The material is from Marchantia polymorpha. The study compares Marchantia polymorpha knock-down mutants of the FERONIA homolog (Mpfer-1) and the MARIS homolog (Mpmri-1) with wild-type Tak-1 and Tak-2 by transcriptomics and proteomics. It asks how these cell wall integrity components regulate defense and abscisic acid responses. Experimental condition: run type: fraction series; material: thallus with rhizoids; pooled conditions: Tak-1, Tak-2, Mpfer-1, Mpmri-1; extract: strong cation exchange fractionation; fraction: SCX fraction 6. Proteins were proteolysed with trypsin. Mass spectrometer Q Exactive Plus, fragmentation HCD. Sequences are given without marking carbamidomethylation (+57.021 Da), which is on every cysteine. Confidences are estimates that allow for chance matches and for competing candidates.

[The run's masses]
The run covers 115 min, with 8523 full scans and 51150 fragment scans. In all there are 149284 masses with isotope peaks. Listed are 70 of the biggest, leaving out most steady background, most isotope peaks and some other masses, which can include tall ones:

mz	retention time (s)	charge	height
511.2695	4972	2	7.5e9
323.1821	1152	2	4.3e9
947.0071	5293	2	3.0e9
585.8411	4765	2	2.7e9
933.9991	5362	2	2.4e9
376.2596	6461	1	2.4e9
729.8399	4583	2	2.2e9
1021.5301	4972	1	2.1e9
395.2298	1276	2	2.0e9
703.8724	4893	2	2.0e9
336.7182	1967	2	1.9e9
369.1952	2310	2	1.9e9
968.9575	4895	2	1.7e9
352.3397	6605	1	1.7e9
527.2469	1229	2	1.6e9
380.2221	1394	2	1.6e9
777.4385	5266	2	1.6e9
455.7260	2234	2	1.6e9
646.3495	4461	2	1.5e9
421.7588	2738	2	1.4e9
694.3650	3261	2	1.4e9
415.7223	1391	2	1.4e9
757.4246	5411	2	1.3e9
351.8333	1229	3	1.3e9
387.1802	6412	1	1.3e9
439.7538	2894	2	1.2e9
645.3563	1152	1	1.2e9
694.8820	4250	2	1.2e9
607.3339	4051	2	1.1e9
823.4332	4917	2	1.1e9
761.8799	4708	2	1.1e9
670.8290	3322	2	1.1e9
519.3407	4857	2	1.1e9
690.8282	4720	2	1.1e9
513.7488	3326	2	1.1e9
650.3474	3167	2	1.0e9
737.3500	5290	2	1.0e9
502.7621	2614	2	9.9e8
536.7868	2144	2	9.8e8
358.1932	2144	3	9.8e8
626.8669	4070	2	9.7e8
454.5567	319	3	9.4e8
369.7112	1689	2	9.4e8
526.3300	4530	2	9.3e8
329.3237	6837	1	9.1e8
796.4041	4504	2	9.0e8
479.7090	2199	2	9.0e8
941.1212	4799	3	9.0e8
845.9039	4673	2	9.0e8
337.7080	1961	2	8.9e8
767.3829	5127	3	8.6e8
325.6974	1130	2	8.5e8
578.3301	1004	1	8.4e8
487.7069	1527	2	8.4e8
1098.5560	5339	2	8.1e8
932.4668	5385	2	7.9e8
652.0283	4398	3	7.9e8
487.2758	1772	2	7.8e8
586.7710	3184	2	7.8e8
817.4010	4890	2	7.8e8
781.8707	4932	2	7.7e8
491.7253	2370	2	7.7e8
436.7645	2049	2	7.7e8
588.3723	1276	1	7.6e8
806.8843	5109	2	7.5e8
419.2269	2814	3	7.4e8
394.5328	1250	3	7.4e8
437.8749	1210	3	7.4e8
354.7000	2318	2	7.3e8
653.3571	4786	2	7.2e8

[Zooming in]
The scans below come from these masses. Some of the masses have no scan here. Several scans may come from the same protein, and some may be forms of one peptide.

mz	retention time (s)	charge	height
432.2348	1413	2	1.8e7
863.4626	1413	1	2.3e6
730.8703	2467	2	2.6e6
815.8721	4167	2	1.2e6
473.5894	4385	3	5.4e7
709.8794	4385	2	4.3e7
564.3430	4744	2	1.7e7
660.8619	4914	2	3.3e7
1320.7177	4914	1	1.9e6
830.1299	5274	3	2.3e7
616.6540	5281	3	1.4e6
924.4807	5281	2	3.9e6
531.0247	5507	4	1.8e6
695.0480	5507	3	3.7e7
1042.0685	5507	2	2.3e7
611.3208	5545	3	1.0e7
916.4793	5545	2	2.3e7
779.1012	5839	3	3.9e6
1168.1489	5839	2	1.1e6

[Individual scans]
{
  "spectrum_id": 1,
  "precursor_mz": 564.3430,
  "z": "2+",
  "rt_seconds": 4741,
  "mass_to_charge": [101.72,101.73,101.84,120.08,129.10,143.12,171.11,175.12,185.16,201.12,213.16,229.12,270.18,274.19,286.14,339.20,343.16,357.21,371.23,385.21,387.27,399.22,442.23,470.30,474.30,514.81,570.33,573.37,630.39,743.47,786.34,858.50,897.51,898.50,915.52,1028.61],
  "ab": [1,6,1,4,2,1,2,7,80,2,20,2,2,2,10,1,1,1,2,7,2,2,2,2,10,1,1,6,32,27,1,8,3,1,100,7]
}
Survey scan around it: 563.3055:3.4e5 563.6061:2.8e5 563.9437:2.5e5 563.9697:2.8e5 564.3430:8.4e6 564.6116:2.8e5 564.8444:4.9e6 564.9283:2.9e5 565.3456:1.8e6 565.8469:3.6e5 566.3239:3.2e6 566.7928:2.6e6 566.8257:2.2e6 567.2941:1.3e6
Best hit: VIGDLGVSLVR
Match confidence: 0.99
Source protein: Uncharacterized protein (AXG93_3037s1000, A0A176WL31)
Assigned peaks: 143.12 IG-CO internal; 171.11 IG internal; 175.12 y1; 185.16 a2; 201.12 SL internal; 213.16 b2; 229.12 DL internal; 270.18 b3; 274.19 y2; 286.14 IGD internal; 343.16 GDLG internal; 357.21 a4; 385.21 b4; 387.27 y3; 399.22 IGDL internal; 474.30 y4; 514.81 y10++; 573.37 y5; 630.39 y6; 743.47 y7; 858.50 y8; 897.51 y9-H2O; 898.50 y9-NH3; 915.52 y9; 1028.61 y10

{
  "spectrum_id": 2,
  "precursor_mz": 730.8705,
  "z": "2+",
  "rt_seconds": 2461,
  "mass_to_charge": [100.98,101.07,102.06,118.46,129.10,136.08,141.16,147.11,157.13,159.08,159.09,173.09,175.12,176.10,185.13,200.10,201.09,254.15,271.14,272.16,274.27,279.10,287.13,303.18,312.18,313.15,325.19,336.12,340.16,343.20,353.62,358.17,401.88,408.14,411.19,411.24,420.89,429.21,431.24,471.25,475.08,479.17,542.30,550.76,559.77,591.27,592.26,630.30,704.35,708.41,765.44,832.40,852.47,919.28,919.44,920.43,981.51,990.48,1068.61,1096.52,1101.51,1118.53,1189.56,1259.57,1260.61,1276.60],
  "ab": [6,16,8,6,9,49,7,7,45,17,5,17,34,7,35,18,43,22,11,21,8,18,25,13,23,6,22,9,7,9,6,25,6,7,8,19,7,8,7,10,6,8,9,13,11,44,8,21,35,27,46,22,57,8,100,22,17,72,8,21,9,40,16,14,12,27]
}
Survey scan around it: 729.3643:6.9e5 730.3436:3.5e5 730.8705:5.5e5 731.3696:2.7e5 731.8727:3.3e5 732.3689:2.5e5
Best hit: AISAQASQICQGAR
Match confidence: 0.99
Source protein: Uncharacterized protein (AXG93_3037s1000, A0A176WL31)
Assigned peaks: 101.07 imm Q; 157.13 a2; 159.08 SA internal; 175.12 y1; 185.13 b2; 200.10 AQ internal; 254.15 b3-H2O; 271.14 AQA internal; 272.16 b3; 287.13 SAQ internal; 303.18 y3; 325.19 b4-H2O; 343.20 b4; 358.17 SAQA internal; 431.24 y4; 471.25 b5; 542.30 b6; 550.76 y10-H2O++; 559.77 y10++; 591.27 y5; 630.30 y12-NH3++; 704.35 y6; 832.40 y7; 852.47 b9-H2O; 919.44 y8; 990.48 y9; 1101.51 y10-NH3; 1118.53 y10; 1189.56 y11; 1259.57 y12-NH3; 1276.60 y12
Apparently also in the isolation window: AEYDESGPSIVHR/2 at m/z 730.34, with 201.09 b2; 312.18 y2; 411.24 y3; 479.17 b4; 708.41 y6; 765.44 y7; 981.51 y9

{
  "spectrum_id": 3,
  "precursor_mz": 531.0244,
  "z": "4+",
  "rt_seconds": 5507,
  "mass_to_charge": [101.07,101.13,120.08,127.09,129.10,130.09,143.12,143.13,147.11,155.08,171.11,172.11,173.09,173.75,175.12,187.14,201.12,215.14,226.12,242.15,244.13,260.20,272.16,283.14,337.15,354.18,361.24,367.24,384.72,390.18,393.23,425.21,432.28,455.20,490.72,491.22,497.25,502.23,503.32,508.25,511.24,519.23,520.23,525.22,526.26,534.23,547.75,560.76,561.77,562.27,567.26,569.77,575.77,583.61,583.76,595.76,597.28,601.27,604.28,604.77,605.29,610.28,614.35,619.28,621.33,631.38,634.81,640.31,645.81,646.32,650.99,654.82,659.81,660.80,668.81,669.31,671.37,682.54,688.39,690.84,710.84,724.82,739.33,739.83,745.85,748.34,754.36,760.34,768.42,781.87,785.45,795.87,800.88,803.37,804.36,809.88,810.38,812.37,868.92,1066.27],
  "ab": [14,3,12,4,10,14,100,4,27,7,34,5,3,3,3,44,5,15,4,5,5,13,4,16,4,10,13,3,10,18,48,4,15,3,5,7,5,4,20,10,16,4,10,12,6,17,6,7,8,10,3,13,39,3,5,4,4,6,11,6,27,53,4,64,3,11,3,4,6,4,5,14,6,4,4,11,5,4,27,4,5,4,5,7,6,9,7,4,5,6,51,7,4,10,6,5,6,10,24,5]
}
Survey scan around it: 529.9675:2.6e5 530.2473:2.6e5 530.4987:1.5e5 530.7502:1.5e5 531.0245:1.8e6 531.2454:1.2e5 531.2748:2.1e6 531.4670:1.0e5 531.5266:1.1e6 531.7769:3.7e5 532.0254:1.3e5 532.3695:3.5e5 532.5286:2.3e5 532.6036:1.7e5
Best hit: AVTLIQDLEESVPGQAATIK with a calcium ion in place of two protons (+37.947 Da); the site is not settled
Match confidence: 0.90
Source protein: Uncharacterized protein (AXG93_3037s1000, A0A176WL31)
Assigned peaks: 101.07 imm Q; 127.09 PG-CO internal; 129.10 y1-H2O; 130.09 y1-NH3; 143.12 a2; 147.11 y1; 155.08 PG internal; 171.11 b2; 173.09 AT internal; 187.14 TL-CO internal; 201.12 VT internal; 215.14 TL internal; 226.12 AAT-H2O internal; 242.15 IQ internal; 244.13 AAT internal; 260.20 y2; 272.16 b3; 283.14 PGQ internal; 361.24 y3; 367.24 b4-H2O; 384.72 y8-NH3++; 393.23 y8++; 425.21 PGQAA internal; 432.28 y4; 503.32 y5; 526.26 PGQAAT internal; 614.35 y6-NH3; 631.38 y6; 671.37 y7-NH3; 688.39 y7; 690.84 y13++; 748.34 y14++; 768.42 y8-NH3; 785.45 y8; 803.37 y15-H2O++; 812.37 y15++; 868.92 y16++

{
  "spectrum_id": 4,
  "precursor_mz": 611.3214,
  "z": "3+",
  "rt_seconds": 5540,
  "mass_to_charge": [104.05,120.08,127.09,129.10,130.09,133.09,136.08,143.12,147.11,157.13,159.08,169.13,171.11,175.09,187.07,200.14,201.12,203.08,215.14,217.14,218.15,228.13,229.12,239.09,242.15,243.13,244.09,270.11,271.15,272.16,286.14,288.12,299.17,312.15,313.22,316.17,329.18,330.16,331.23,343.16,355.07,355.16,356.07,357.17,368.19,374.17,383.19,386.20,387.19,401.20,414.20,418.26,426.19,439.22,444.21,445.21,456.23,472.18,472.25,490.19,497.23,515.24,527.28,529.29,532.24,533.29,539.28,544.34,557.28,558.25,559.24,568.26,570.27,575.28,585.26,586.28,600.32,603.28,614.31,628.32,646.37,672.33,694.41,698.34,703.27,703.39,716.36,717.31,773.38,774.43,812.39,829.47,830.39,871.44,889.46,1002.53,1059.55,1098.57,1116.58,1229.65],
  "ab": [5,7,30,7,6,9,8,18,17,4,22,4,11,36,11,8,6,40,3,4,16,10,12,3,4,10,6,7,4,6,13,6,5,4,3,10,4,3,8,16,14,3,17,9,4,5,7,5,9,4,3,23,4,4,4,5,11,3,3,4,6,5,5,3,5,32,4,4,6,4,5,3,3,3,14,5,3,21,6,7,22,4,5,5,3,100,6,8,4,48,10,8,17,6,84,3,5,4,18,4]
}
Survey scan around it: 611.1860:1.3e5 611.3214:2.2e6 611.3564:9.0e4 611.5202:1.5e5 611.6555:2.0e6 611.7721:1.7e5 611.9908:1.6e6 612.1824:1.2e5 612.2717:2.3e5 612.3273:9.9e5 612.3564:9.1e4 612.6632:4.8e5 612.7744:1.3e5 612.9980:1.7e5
Best hit: AMIESALGGIDAGLDSLAK
Match confidence: 0.99
Source protein: Uncharacterized protein (AXG93_3037s1000, A0A176WL31)
Assigned peaks: 104.05 imm M; 129.10 y1-H2O; 130.09 y1-NH3; 143.12 LG-CO internal; 147.11 y1; 159.08 SA internal; 171.11 LG internal; 175.09 a2; 187.07 DA internal; 200.14 y2-H2O; 201.12 y2-NH3; 203.08 b2; 215.14 IE-CO internal; 218.15 y2; 228.13 LGG internal; 229.12 ID internal; 242.15 ALG internal; 243.13 IE internal; 244.09 DAG internal; 270.11 ESA-H2O internal; 272.16 SAL internal; 286.14 GID internal; 288.12 ESA internal; 299.17 ALGG internal; 312.15 IES-H2O internal; 313.22 y3-H2O; 316.17 b3; 329.18 SALG internal; 330.16 IES internal; 331.23 y3; 343.16 GGID internal; 357.17 GIDA internal; 374.17 MIE internal; 401.20 IESA internal; 418.26 y4; 445.21 b4; 532.24 b5; 533.29 y5; 575.28 a6; 585.26 b6-H2O; 603.28 b6; 646.37 y6; 698.34 b7-H2O; 703.39 y7; 716.36 b7; 773.38 b8; 774.43 y8; 812.39 b9-H2O; 830.39 b9; 871.44 y9-H2O; 889.46 y9; 1002.53 y10; 1059.55 y11; 1098.57 y12-H2O; 1116.58 y12; 1229.65 y13

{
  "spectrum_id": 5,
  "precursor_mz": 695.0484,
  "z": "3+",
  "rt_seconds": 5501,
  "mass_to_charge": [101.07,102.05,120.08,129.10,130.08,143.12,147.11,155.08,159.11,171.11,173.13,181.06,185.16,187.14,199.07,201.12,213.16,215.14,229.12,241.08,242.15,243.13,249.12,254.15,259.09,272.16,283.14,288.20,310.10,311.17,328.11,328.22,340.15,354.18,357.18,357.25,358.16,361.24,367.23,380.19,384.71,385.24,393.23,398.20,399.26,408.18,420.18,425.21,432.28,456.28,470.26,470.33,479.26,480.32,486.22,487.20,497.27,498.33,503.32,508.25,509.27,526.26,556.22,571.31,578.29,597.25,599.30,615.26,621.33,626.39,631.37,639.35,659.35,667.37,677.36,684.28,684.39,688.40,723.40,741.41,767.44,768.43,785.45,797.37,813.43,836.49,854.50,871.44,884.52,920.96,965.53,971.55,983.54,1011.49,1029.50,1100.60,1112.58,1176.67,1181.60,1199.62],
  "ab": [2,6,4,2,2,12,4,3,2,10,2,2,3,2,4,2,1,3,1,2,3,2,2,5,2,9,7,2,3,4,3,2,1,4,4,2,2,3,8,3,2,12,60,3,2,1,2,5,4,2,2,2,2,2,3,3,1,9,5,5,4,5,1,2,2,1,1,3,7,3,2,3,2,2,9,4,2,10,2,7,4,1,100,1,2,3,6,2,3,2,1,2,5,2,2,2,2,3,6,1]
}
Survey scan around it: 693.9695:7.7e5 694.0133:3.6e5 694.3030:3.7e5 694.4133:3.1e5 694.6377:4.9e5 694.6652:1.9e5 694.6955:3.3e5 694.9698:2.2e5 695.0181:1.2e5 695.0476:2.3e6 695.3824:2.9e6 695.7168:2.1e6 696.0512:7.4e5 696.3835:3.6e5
Against scan 3, this peptide measures about 37.95 Da lighter. The peaks in common include that scan's y1, y3, y4, y5, y6, y7, y8 and y8++.
Best hit: AVTLIQDLEESVPGQAATIK
Match confidence: 0.99
Source protein: Uncharacterized protein (AXG93_3037s1000, A0A176WL31)
Assigned peaks: 101.07 imm Q; 102.05 imm E; 129.10 y1-H2O; 130.08 y1-NH3; 143.12 a2; 147.11 y1; 155.08 PG internal; 171.11 b2; 173.13 VT-CO internal; 187.14 TL-CO internal; 201.12 VT internal; 215.14 TL internal; 229.12 DL internal; 241.08 EE-H2O internal; 242.15 IQ internal; 243.13 LE internal; 254.15 b3-H2O; 259.09 EE internal; 272.16 b3; 283.14 PGQ internal; 328.22 TLI internal; 340.15 DLE-H2O internal; 354.18 PGQA internal; 357.18 IQD internal; 357.25 a4; 358.16 DLE internal; 361.24 y3; 367.23 b4-H2O; 384.71 y8-NH3++; 385.24 b4; 393.23 y8++; 425.21 PGQAA internal; 432.28 y4; 456.28 TLIQ internal; 470.26 LIQD internal; 470.33 a5; 480.32 b5-H2O; 486.22 QDLE internal; 487.20 DLEE internal; 498.33 b5; 503.32 y5; 526.26 PGQAAT internal; 626.39 b6; 631.37 y6; 688.40 y7; 723.40 b7-H2O; 741.41 b7; 767.44 y8-H2O; 785.45 y8; 836.49 b8-H2O; 854.50 b8; 884.52 y9; 965.53 b9-H2O; 971.55 y10; 983.54 b9; 1100.60 y11; 1112.58 b10; 1181.60 b11-H2O; 1199.62 b11

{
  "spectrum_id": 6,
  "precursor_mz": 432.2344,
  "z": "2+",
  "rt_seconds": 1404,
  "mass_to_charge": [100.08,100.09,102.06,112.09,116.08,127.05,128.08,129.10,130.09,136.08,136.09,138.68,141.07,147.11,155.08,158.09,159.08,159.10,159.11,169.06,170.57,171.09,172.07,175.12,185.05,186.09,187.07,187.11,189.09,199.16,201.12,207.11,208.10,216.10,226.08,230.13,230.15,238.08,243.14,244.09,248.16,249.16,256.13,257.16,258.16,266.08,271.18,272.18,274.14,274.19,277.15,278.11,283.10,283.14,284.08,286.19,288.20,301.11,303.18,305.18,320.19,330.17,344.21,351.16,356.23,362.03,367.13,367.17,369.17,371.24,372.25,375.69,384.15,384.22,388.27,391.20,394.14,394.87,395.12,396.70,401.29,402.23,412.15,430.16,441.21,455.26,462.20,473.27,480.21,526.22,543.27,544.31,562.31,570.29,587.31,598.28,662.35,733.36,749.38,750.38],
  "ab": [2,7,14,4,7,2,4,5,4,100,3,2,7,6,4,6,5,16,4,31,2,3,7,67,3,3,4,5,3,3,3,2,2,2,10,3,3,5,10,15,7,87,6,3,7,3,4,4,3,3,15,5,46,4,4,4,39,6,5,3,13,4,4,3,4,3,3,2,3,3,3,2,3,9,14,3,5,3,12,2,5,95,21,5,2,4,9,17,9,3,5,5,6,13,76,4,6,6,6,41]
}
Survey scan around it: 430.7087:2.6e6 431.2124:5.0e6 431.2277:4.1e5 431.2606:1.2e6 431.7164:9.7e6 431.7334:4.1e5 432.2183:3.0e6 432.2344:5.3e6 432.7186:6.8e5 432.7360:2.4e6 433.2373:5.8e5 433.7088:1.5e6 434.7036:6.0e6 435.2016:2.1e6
Best hit: LYNAPGTK
Match confidence: 0.99
Source protein: Uncharacterized protein (AXG93_3037s1000, A0A176WL31)
Assigned peaks: 129.10 y1-H2O; 130.09 y1-NH3; 136.08 imm Y; 141.07 GT-H2O internal; 147.11 y1; 155.08 PG internal; 158.09 NA-CO internal; 159.08 GT internal; 186.09 NA internal; 230.15 y2-H2O; 248.16 y2; 249.16 a2; 256.13 PGT internal; 277.15 b2; 278.11 YN internal; 305.18 y3; 375.69 y7++; 384.22 y4-H2O; 391.20 b3; 402.23 y4; 455.26 y5-H2O; 473.27 y5; 570.29 y6-NH3; 587.31 y6; 733.36 y7-NH3; 750.38 y7

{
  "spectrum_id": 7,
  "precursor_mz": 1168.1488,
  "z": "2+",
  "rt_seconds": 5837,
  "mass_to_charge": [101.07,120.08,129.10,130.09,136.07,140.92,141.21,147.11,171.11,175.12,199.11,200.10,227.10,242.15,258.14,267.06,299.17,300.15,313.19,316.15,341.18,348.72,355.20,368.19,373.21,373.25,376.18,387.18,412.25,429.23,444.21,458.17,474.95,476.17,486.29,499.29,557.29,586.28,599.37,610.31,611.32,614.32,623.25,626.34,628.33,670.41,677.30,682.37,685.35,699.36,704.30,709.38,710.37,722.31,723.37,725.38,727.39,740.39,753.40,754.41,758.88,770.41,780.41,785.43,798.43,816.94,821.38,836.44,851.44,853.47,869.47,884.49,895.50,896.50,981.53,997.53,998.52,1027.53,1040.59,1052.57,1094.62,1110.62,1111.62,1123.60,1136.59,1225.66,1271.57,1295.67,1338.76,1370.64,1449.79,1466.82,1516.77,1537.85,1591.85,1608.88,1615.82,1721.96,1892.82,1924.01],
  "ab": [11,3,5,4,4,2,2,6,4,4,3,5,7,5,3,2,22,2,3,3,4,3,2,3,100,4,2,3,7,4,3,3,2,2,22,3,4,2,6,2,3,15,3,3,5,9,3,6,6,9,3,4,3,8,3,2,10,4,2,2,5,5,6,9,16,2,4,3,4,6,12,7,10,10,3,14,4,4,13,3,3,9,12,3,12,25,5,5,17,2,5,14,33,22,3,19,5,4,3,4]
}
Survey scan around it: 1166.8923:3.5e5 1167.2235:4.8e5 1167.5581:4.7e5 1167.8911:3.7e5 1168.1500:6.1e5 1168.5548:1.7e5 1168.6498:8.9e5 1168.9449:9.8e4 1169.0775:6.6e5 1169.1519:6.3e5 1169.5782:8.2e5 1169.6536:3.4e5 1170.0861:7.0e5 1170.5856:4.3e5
Best hit: VAQLSDLAAQINAGVVDAIIPEK
Match confidence: 0.99
Source protein: Uncharacterized protein (AXG93_3037s1000, A0A176WL31)
Assigned peaks: 101.07 imm Q; 129.10 y1-H2O; 130.09 y1-NH3; 147.11 y1; 171.11 b2; 199.11 PE-CO internal; 200.10 AQ internal; 227.10 PE internal; 242.15 QL internal; 258.14 y2-H2O; 299.17 b3; 300.15 DLA internal; 313.19 AQL internal; 316.15 LSD internal; 355.20 y3-H2O; 373.21 y3; 387.18 SDLA internal; 412.25 b4; 429.23 LSDL internal; 486.29 y4; 499.29 b5; 599.37 y5; 614.32 b6; 670.41 y6; 709.38 b7-H2O; 710.37 b7-NH3; 727.39 b7; 780.41 b8-H2O; 785.43 y7; 798.43 b8; 851.44 b9-H2O; 869.47 b9; 884.49 y8; 997.53 b10; 1040.59 y10; 1094.62 y11-NH3; 1110.62 b11; 1111.62 y11; 1225.66 y12; 1295.67 b13; 1338.76 y13; 1449.79 y14-NH3; 1466.82 y14; 1537.85 y15; 1591.85 y16-NH3; 1608.88 y16; 1721.96 y17; 1924.01 y19
Apparently also in the isolation window: SGAMEFVVPPADPSSFFPIDVK/2 at m/z 1169.08, with 476.17 b5; 623.25 b6; 722.31 b7; 821.38 b8; 1136.59 y10; 1516.77 y14; 1615.82 y15

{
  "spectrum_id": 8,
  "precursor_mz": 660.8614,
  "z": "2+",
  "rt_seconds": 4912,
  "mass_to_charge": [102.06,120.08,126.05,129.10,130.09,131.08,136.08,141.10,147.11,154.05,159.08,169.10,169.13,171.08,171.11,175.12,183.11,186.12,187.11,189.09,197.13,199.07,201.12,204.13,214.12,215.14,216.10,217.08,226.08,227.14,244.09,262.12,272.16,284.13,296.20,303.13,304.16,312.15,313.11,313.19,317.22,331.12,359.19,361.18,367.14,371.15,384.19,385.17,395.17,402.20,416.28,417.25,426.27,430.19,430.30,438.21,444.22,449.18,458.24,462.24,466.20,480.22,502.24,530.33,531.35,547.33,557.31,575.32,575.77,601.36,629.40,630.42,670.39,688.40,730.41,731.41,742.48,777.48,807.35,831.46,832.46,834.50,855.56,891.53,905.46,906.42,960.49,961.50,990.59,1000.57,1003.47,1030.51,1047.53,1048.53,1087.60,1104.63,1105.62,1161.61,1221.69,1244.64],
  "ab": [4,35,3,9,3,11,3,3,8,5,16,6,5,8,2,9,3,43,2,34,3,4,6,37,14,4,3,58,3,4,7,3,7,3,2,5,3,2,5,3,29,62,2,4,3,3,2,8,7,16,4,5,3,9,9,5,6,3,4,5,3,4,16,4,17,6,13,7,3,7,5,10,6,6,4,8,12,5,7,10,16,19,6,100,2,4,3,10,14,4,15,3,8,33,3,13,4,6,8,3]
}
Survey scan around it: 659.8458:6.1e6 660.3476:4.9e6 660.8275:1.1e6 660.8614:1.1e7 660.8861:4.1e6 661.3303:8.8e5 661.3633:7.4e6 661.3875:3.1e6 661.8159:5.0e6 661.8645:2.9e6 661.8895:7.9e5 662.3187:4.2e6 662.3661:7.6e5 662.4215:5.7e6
Best hit: SENVGGFVTILGK
Match confidence: 0.99
Source protein: Uncharacterized protein (AXG93_3037s1000, A0A176WL31)
Assigned peaks: 102.06 imm E; 120.08 imm F; 129.10 y1-H2O; 130.09 y1-NH3; 147.11 y1; 171.11 LG internal; 183.11 VT-H2O internal; 186.12 y2-H2O; 187.11 y2-NH3; 189.09 a2; 197.13 TI-H2O internal; 199.07 b2-H2O; 201.12 VT internal; 204.13 y2; 214.12 NV internal; 215.14 TI internal; 216.10 EN-CO internal; 217.08 b2; 226.08 EN-H2O internal; 244.09 EN internal; 262.12 GGF internal; 303.13 a3; 304.16 GFV internal; 313.11 b3-H2O; 317.22 y3; 331.12 b3; 361.18 VGGF internal; 402.20 a4; 430.19 b4; 430.30 y4; 531.35 y5; 630.42 y6; 777.48 y7; 834.50 y8; 891.53 y9; 990.59 y10; 1104.63 y11

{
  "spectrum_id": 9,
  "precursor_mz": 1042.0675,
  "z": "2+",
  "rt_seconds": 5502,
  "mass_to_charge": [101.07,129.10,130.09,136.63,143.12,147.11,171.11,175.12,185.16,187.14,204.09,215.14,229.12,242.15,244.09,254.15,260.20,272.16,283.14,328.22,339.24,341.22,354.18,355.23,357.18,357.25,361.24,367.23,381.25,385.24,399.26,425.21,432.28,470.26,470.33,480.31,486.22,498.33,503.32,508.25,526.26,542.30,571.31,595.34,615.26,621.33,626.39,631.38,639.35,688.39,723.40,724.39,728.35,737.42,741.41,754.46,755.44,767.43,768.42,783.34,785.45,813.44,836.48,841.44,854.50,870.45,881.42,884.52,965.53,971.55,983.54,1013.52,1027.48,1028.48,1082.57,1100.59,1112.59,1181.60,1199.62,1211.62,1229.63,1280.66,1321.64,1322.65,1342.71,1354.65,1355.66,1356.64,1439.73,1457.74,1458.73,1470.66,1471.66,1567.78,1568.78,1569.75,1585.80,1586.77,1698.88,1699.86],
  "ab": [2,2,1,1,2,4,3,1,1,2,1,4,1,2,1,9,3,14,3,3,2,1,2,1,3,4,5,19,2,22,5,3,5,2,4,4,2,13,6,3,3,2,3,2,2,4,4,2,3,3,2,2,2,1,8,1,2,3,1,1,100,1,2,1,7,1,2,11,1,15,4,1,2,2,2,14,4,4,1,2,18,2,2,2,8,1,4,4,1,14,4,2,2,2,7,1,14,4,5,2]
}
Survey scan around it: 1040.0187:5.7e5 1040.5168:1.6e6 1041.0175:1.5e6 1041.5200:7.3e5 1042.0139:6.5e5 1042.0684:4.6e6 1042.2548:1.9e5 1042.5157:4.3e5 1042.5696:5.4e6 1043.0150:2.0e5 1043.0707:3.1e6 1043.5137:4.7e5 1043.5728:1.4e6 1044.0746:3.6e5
Same neutral mass as scan 5, at another charge and at about the same time. Shared peaks include that scan's y4, y5, y6, y7, y8, y9, y10 and y11.
Best hit: AVTLIQDLEESVPGQAATIK
Match confidence: 0.99
Source protein: Uncharacterized protein (AXG93_3037s1000, A0A176WL31)
Assigned peaks: 101.07 imm Q; 129.10 y1-H2O; 130.09 y1-NH3; 143.12 a2; 147.11 y1; 171.11 b2; 187.14 TL-CO internal; 215.14 TL internal; 229.12 DL internal; 242.15 IQ internal; 244.09 QD internal; 254.15 b3-H2O; 260.20 y2; 272.16 b3; 283.14 PGQ internal; 328.22 TLI internal; 354.18 PGQA internal; 355.23 LIQ internal; 357.18 IQD internal; 357.25 a4; 361.24 y3; 367.23 b4-H2O; 385.24 b4; 425.21 PGQAA internal; 432.28 y4; 470.26 LIQD internal; 470.33 a5; 480.31 b5-H2O; 486.22 QDLE internal; 498.33 b5; 503.32 y5; 526.26 PGQAAT internal; 626.39 b6; 631.38 y6; 688.39 y7; 723.40 b7-H2O; 741.41 b7; 767.43 y8-H2O; 768.42 y8-NH3; 785.45 y8; 836.48 b8-H2O; 841.44 y16-NH3++; 854.50 b8; 884.52 y9; 965.53 b9-H2O; 971.55 y10; 983.54 b9; 1082.57 y11-H2O; 1100.59 y11; 1112.59 b10; 1181.60 b11-H2O; 1199.62 b11; 1211.62 y12-H2O; 1229.63 y12; 1280.66 b12-H2O; 1342.71 y13; 1439.73 y14-H2O; 1457.74 y14; 1567.78 y15-H2O; 1568.78 y15-NH3; 1585.80 y15; 1698.88 y16

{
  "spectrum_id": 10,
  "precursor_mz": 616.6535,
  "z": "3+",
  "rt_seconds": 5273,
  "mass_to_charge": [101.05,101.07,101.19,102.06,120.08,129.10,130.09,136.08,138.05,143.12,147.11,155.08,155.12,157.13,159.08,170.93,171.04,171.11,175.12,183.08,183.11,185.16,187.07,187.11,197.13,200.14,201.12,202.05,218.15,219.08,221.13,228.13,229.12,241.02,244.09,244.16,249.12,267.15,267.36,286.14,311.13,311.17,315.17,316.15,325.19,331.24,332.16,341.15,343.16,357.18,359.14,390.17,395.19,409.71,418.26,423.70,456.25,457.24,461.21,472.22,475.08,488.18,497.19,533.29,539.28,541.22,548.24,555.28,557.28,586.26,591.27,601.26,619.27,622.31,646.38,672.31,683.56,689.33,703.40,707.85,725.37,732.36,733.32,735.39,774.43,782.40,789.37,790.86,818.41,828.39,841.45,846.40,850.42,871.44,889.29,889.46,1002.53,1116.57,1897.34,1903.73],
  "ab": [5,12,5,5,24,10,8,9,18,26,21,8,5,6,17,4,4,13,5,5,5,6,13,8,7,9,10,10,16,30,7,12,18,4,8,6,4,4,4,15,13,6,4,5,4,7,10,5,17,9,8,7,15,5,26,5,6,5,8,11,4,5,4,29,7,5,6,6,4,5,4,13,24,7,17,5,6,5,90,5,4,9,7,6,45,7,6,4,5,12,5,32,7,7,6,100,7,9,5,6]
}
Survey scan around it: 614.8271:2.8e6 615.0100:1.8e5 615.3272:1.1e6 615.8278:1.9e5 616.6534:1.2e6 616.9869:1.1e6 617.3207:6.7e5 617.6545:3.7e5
Against scan 4, the neutral mass is about 16.00 Da heavier. The peaks in common include scan 4's y3, y4, y5, y6, y7, y8, y9 and y12. Shifted by that mass: that scan's b2 to 219.08, b3 to 332.16, b4 to 461.21, b5 to 548.24, b6 to 619.27.
Best hit: AM(ox)IESALGGIDAGLDSLAK
Match confidence: 0.99
Source protein: Uncharacterized protein (AXG93_3037s1000, A0A176WL31)
Assigned peaks: 102.06 imm E; 129.10 y1-H2O; 130.09 y1-NH3; 143.12 LG-CO internal; 147.11 y1; 155.08 b2-CH4SO; 159.08 SA internal; 171.11 LG internal; 187.07 DA internal; 200.14 y2-H2O; 201.12 y2-NH3; 218.15 y2; 219.08 b2; 228.13 LGG internal; 229.12 ID internal; 244.09 DAG internal; 267.15 y5++; 286.14 GID internal; 316.15 LDS internal; 331.24 y3; 332.16 b3; 343.16 GGID internal; 357.18 GIDA internal; 390.17 M(ox)IE internal; 418.26 y4; 461.21 b4; 533.29 y5; 548.24 b5; 555.28 b6-CH4SO; 591.27 a6; 601.26 b6-H2O; 619.27 b6; 646.38 y6; 703.40 y7; 732.36 b7; 774.43 y8; 782.40 b9-CH4SO; 789.37 b8; 818.41 a9; 828.39 b9-H2O; 846.40 b9; 871.44 y9-H2O; 889.46 y9; 1116.57 y12

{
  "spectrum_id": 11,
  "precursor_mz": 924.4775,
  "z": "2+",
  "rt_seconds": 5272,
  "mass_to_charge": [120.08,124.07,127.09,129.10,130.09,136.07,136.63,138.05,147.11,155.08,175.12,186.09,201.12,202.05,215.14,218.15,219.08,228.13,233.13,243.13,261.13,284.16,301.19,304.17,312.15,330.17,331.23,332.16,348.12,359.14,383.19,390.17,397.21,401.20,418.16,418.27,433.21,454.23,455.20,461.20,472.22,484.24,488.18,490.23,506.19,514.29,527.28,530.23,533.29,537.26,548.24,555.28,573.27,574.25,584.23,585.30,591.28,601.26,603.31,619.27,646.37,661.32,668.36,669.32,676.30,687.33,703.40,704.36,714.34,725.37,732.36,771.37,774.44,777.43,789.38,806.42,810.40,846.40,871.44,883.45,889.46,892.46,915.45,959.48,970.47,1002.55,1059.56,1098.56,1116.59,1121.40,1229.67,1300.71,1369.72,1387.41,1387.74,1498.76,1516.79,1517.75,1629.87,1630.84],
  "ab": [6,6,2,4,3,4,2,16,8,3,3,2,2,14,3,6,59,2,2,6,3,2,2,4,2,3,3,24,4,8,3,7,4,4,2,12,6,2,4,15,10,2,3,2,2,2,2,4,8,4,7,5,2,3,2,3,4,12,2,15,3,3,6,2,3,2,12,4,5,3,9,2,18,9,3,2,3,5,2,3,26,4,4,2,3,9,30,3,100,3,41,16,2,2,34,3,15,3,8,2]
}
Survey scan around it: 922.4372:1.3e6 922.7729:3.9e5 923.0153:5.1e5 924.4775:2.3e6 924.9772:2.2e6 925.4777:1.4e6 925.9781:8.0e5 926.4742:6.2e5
The same neutral mass as scan 10, in a different charge state and at about the same time. Recurring here: scan 10's y3, y4, y5, y6, y7, y8, y9 and y12.
Best hit: AM(ox)IESALGGIDAGLDSLAK
Match confidence: 0.99
Source protein: Uncharacterized protein (AXG93_3037s1000, A0A176WL31)
Assigned peaks: 129.10 y1-H2O; 130.09 y1-NH3; 147.11 y1; 155.08 b2-CH4SO; 201.12 y2-NH3; 215.14 IE-CO internal; 218.15 y2; 219.08 b2; 228.13 LGG internal; 233.13 M(ox)I-CO internal; 243.13 IE internal; 261.13 M(ox)I internal; 304.17 a3; 312.15 IES-H2O internal; 330.17 IES internal; 331.23 y3; 332.16 b3; 390.17 M(ox)IE internal; 397.21 b4-CH4SO; 401.20 IESA internal; 418.27 y4; 433.21 a4; 461.20 b4; 484.24 b5-CH4SO; 530.23 b5-H2O; 533.29 y5; 548.24 b5; 555.28 b6-CH4SO; 591.28 a6; 601.26 b6-H2O; 619.27 b6; 646.37 y6; 668.36 b7-CH4SO; 703.40 y7; 704.36 a7; 732.36 b7; 771.37 b8-H2O; 774.44 y8; 789.38 b8; 806.42 y17-H2O++; 846.40 b9; 889.46 y9; 959.48 b10; 1002.55 y10; 1059.56 y11; 1116.59 y12; 1229.67 y13; 1300.71 y14; 1369.72 y15-H2O; 1387.74 y15; 1516.79 y16; 1629.87 y17

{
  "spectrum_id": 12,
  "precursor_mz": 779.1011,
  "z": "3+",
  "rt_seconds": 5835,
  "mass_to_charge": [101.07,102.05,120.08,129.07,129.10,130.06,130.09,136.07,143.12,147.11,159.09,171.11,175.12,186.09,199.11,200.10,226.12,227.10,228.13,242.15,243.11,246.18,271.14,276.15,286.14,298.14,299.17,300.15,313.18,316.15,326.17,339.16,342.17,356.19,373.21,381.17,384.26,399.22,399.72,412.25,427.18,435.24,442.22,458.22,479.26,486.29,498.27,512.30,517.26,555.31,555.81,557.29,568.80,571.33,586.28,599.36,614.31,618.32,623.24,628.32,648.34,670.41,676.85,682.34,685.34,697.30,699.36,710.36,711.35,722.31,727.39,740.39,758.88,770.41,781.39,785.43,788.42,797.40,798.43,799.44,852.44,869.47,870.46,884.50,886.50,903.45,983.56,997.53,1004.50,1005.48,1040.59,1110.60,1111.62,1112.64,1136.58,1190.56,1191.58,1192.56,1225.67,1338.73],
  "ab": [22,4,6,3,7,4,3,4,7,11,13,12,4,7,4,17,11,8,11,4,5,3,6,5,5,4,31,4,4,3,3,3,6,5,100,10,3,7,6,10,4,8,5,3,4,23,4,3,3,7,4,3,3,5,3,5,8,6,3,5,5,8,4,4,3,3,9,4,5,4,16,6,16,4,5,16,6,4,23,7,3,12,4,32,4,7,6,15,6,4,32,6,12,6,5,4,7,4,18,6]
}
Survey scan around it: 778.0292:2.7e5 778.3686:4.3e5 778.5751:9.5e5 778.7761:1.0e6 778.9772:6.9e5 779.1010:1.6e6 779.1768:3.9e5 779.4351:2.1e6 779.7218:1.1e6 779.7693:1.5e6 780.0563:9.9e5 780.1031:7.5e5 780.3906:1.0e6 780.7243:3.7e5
Same neutral mass as scan 7, at another charge and at about the same time. Shared peaks include scan 7's y3, y4, y6, y7, y8, y10, y11 and y12.
Best hit: VAQLSDLAAQINAGVVDAIIPEK
Match confidence: 0.99
Source protein: Uncharacterized protein (AXG93_3037s1000, A0A176WL31)
Assigned peaks: 101.07 imm Q; 102.05 imm E; 129.07 AG internal; 129.10 y1-H2O; 130.09 y1-NH3; 143.12 a2; 147.11 y1; 171.11 b2; 186.09 NA internal; 199.11 PE-CO internal; 200.10 AQ internal; 227.10 PE internal; 228.13 IN internal; 242.15 QL internal; 243.11 NAG internal; 271.14 AAQ internal; 276.15 y2; 286.14 VDA internal; 298.14 LSD-H2O internal; 299.17 b3; 300.15 DLA internal; 313.18 AQL internal; 316.15 LSD internal; 342.17 NAGV internal; 356.19 QIN internal; 373.21 y3; 384.26 a4; 399.22 VDAI internal; 412.25 b4; 486.29 y4; 614.31 b6; 670.41 y6; 710.36 b7-NH3; 727.39 b7; 785.43 y7; 798.43 b8; 852.44 b9-NH3; 869.47 b9; 884.50 y8; 983.56 y9; 997.53 b10; 1040.59 y10; 1110.60 b11; 1111.62 y11; 1225.67 y12

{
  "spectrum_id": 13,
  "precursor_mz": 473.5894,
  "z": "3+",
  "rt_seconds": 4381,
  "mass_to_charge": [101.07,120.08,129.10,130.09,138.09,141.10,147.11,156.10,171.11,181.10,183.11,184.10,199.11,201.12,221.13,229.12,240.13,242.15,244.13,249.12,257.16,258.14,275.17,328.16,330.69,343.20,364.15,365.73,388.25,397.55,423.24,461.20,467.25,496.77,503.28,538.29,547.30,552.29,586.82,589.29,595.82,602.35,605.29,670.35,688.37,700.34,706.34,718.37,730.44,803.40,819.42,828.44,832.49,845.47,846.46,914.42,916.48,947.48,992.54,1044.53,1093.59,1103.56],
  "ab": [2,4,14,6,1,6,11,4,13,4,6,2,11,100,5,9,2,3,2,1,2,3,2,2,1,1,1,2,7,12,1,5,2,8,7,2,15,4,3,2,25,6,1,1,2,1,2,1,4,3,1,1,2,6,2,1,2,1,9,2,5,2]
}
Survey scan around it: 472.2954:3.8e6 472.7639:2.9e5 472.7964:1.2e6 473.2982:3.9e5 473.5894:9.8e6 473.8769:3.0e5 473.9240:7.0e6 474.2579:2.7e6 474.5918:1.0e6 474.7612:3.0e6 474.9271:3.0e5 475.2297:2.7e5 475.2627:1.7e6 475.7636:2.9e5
Best hit: DLPTFDKVDLQK
Match confidence: 0.99
Source protein: Uncharacterized protein (AXG93_3037s1000, A0A176WL31)
Assigned peaks: 101.07 imm Q; 120.08 imm F; 129.10 y1-H2O; 130.09 y1-NH3; 138.09 y2++; 147.11 y1; 171.11 PT-CO internal; 181.10 PT-H2O internal; 199.11 PT internal; 201.12 a2; 221.13 TF-CO internal; 229.12 b2; 242.15 LQ internal; 244.13 DK internal; 249.12 TF internal; 257.16 y2-H2O; 258.14 y2-NH3; 275.17 y2; 343.20 DKV internal; 364.15 TFD internal; 365.73 y6++; 388.25 y3; 397.55 y10+++; 423.24 y7++; 461.20 PTFD internal; 496.77 y8++; 503.28 y4; 538.29 y9-H2O++; 547.30 y9++; 586.82 y10-H2O++; 595.82 y10++; 602.35 y5; 688.37 PTFDKV internal; 730.44 y6; 828.44 y7-NH3; 845.47 y7; 916.48 b8; 992.54 y8; 1093.59 y9

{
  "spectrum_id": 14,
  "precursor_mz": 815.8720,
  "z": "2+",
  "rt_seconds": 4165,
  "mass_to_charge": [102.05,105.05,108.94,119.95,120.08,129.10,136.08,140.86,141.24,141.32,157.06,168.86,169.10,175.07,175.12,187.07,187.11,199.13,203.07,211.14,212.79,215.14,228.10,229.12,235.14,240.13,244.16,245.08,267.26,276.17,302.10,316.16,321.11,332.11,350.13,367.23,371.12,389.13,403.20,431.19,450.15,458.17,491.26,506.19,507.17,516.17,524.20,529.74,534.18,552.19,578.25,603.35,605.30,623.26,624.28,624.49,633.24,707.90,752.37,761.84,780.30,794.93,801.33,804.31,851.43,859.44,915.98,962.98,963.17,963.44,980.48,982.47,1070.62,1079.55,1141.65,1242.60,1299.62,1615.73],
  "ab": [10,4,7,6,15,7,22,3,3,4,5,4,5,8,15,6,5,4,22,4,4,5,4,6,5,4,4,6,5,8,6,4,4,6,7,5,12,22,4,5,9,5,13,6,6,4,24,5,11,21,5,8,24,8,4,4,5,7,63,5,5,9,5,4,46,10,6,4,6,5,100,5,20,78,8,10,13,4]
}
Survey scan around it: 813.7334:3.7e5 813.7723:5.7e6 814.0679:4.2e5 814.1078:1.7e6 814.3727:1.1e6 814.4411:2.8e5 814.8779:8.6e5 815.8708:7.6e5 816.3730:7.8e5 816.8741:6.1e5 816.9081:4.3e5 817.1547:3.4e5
Best hit: SDEGYVEVFNSQTR
Match confidence: 0.99
Source protein: Uncharacterized protein (AXG93_3037s1000, A0A176WL31)
Assigned peaks: 102.05 imm E; 120.08 imm F; 136.08 imm Y; 175.07 a2; 175.12 y1; 187.07 EG internal; 203.07 b2; 229.12 VE internal; 245.08 DE internal; 276.17 y2; 302.10 DEG internal; 332.11 b3; 350.13 EGY internal; 371.12 b4-H2O; 389.13 b4; 431.19 NSQT internal; 491.26 y4; 524.20 a5; 534.18 b5-H2O; 552.19 b5; 605.30 y5; 633.24 b6-H2O; 752.37 y6; 780.30 b7; 851.43 y7; 963.44 y8-NH3; 980.48 y8; 1079.55 y9; 1242.60 y10; 1299.62 y11

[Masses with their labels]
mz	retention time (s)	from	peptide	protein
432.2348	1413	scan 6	LYNAPGTK	Uncharacterized protein (A0A176WL31)
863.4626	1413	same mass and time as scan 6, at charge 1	LYNAPGTK	Uncharacterized protein (A0A176WL31)
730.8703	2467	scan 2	AISAQASQICQGAR	Uncharacterized protein (A0A176WL31)
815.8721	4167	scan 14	SDEGYVEVFNSQTR	Uncharacterized protein (A0A176WL31)
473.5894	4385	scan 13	DLPTFDKVDLQK	Uncharacterized protein (A0A176WL31)
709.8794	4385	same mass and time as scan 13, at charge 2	DLPTFDKVDLQK	Uncharacterized protein (A0A176WL31)
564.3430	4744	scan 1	VIGDLGVSLVR	Uncharacterized protein (A0A176WL31)
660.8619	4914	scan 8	SENVGGFVTILGK	Uncharacterized protein (A0A176WL31)
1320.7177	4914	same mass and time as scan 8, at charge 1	SENVGGFVTILGK	Uncharacterized protein (A0A176WL31)
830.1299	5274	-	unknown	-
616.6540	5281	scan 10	AM(ox)IESALGGIDAGLDSLAK	Uncharacterized protein (A0A176WL31)
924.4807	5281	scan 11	AM(ox)IESALGGIDAGLDSLAK	Uncharacterized protein (A0A176WL31)
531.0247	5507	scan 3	AVTLIQDLEESVPGQAATIK + a calcium ion in place of two protons (+37.947 Da) (site open)	Uncharacterized protein (A0A176WL31)
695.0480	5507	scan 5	AVTLIQDLEESVPGQAATIK	Uncharacterized protein (A0A176WL31)
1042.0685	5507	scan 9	AVTLIQDLEESVPGQAATIK	Uncharacterized protein (A0A176WL31)
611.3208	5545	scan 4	AMIESALGGIDAGLDSLAK	Uncharacterized protein (A0A176WL31)
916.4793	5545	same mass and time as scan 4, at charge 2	AMIESALGGIDAGLDSLAK	Uncharacterized protein (A0A176WL31)
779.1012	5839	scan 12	VAQLSDLAAQINAGVVDAIIPEK	Uncharacterized protein (A0A176WL31)
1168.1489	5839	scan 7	VAQLSDLAAQINAGVVDAIIPEK	Uncharacterized protein (A0A176WL31)

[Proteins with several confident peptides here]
- Scans 1, 2, 3, 4, 5, 6, 7, 8, 9, 10, 11, 12, 13 and 14: 9 peptides of Uncharacterized protein (AXG93_3037s1000, A0A176WL31). These scans cover residues 44-55, 88-126, 167-185, 208-230, 248-255, 264-283 and 301-313 of its 456 residues.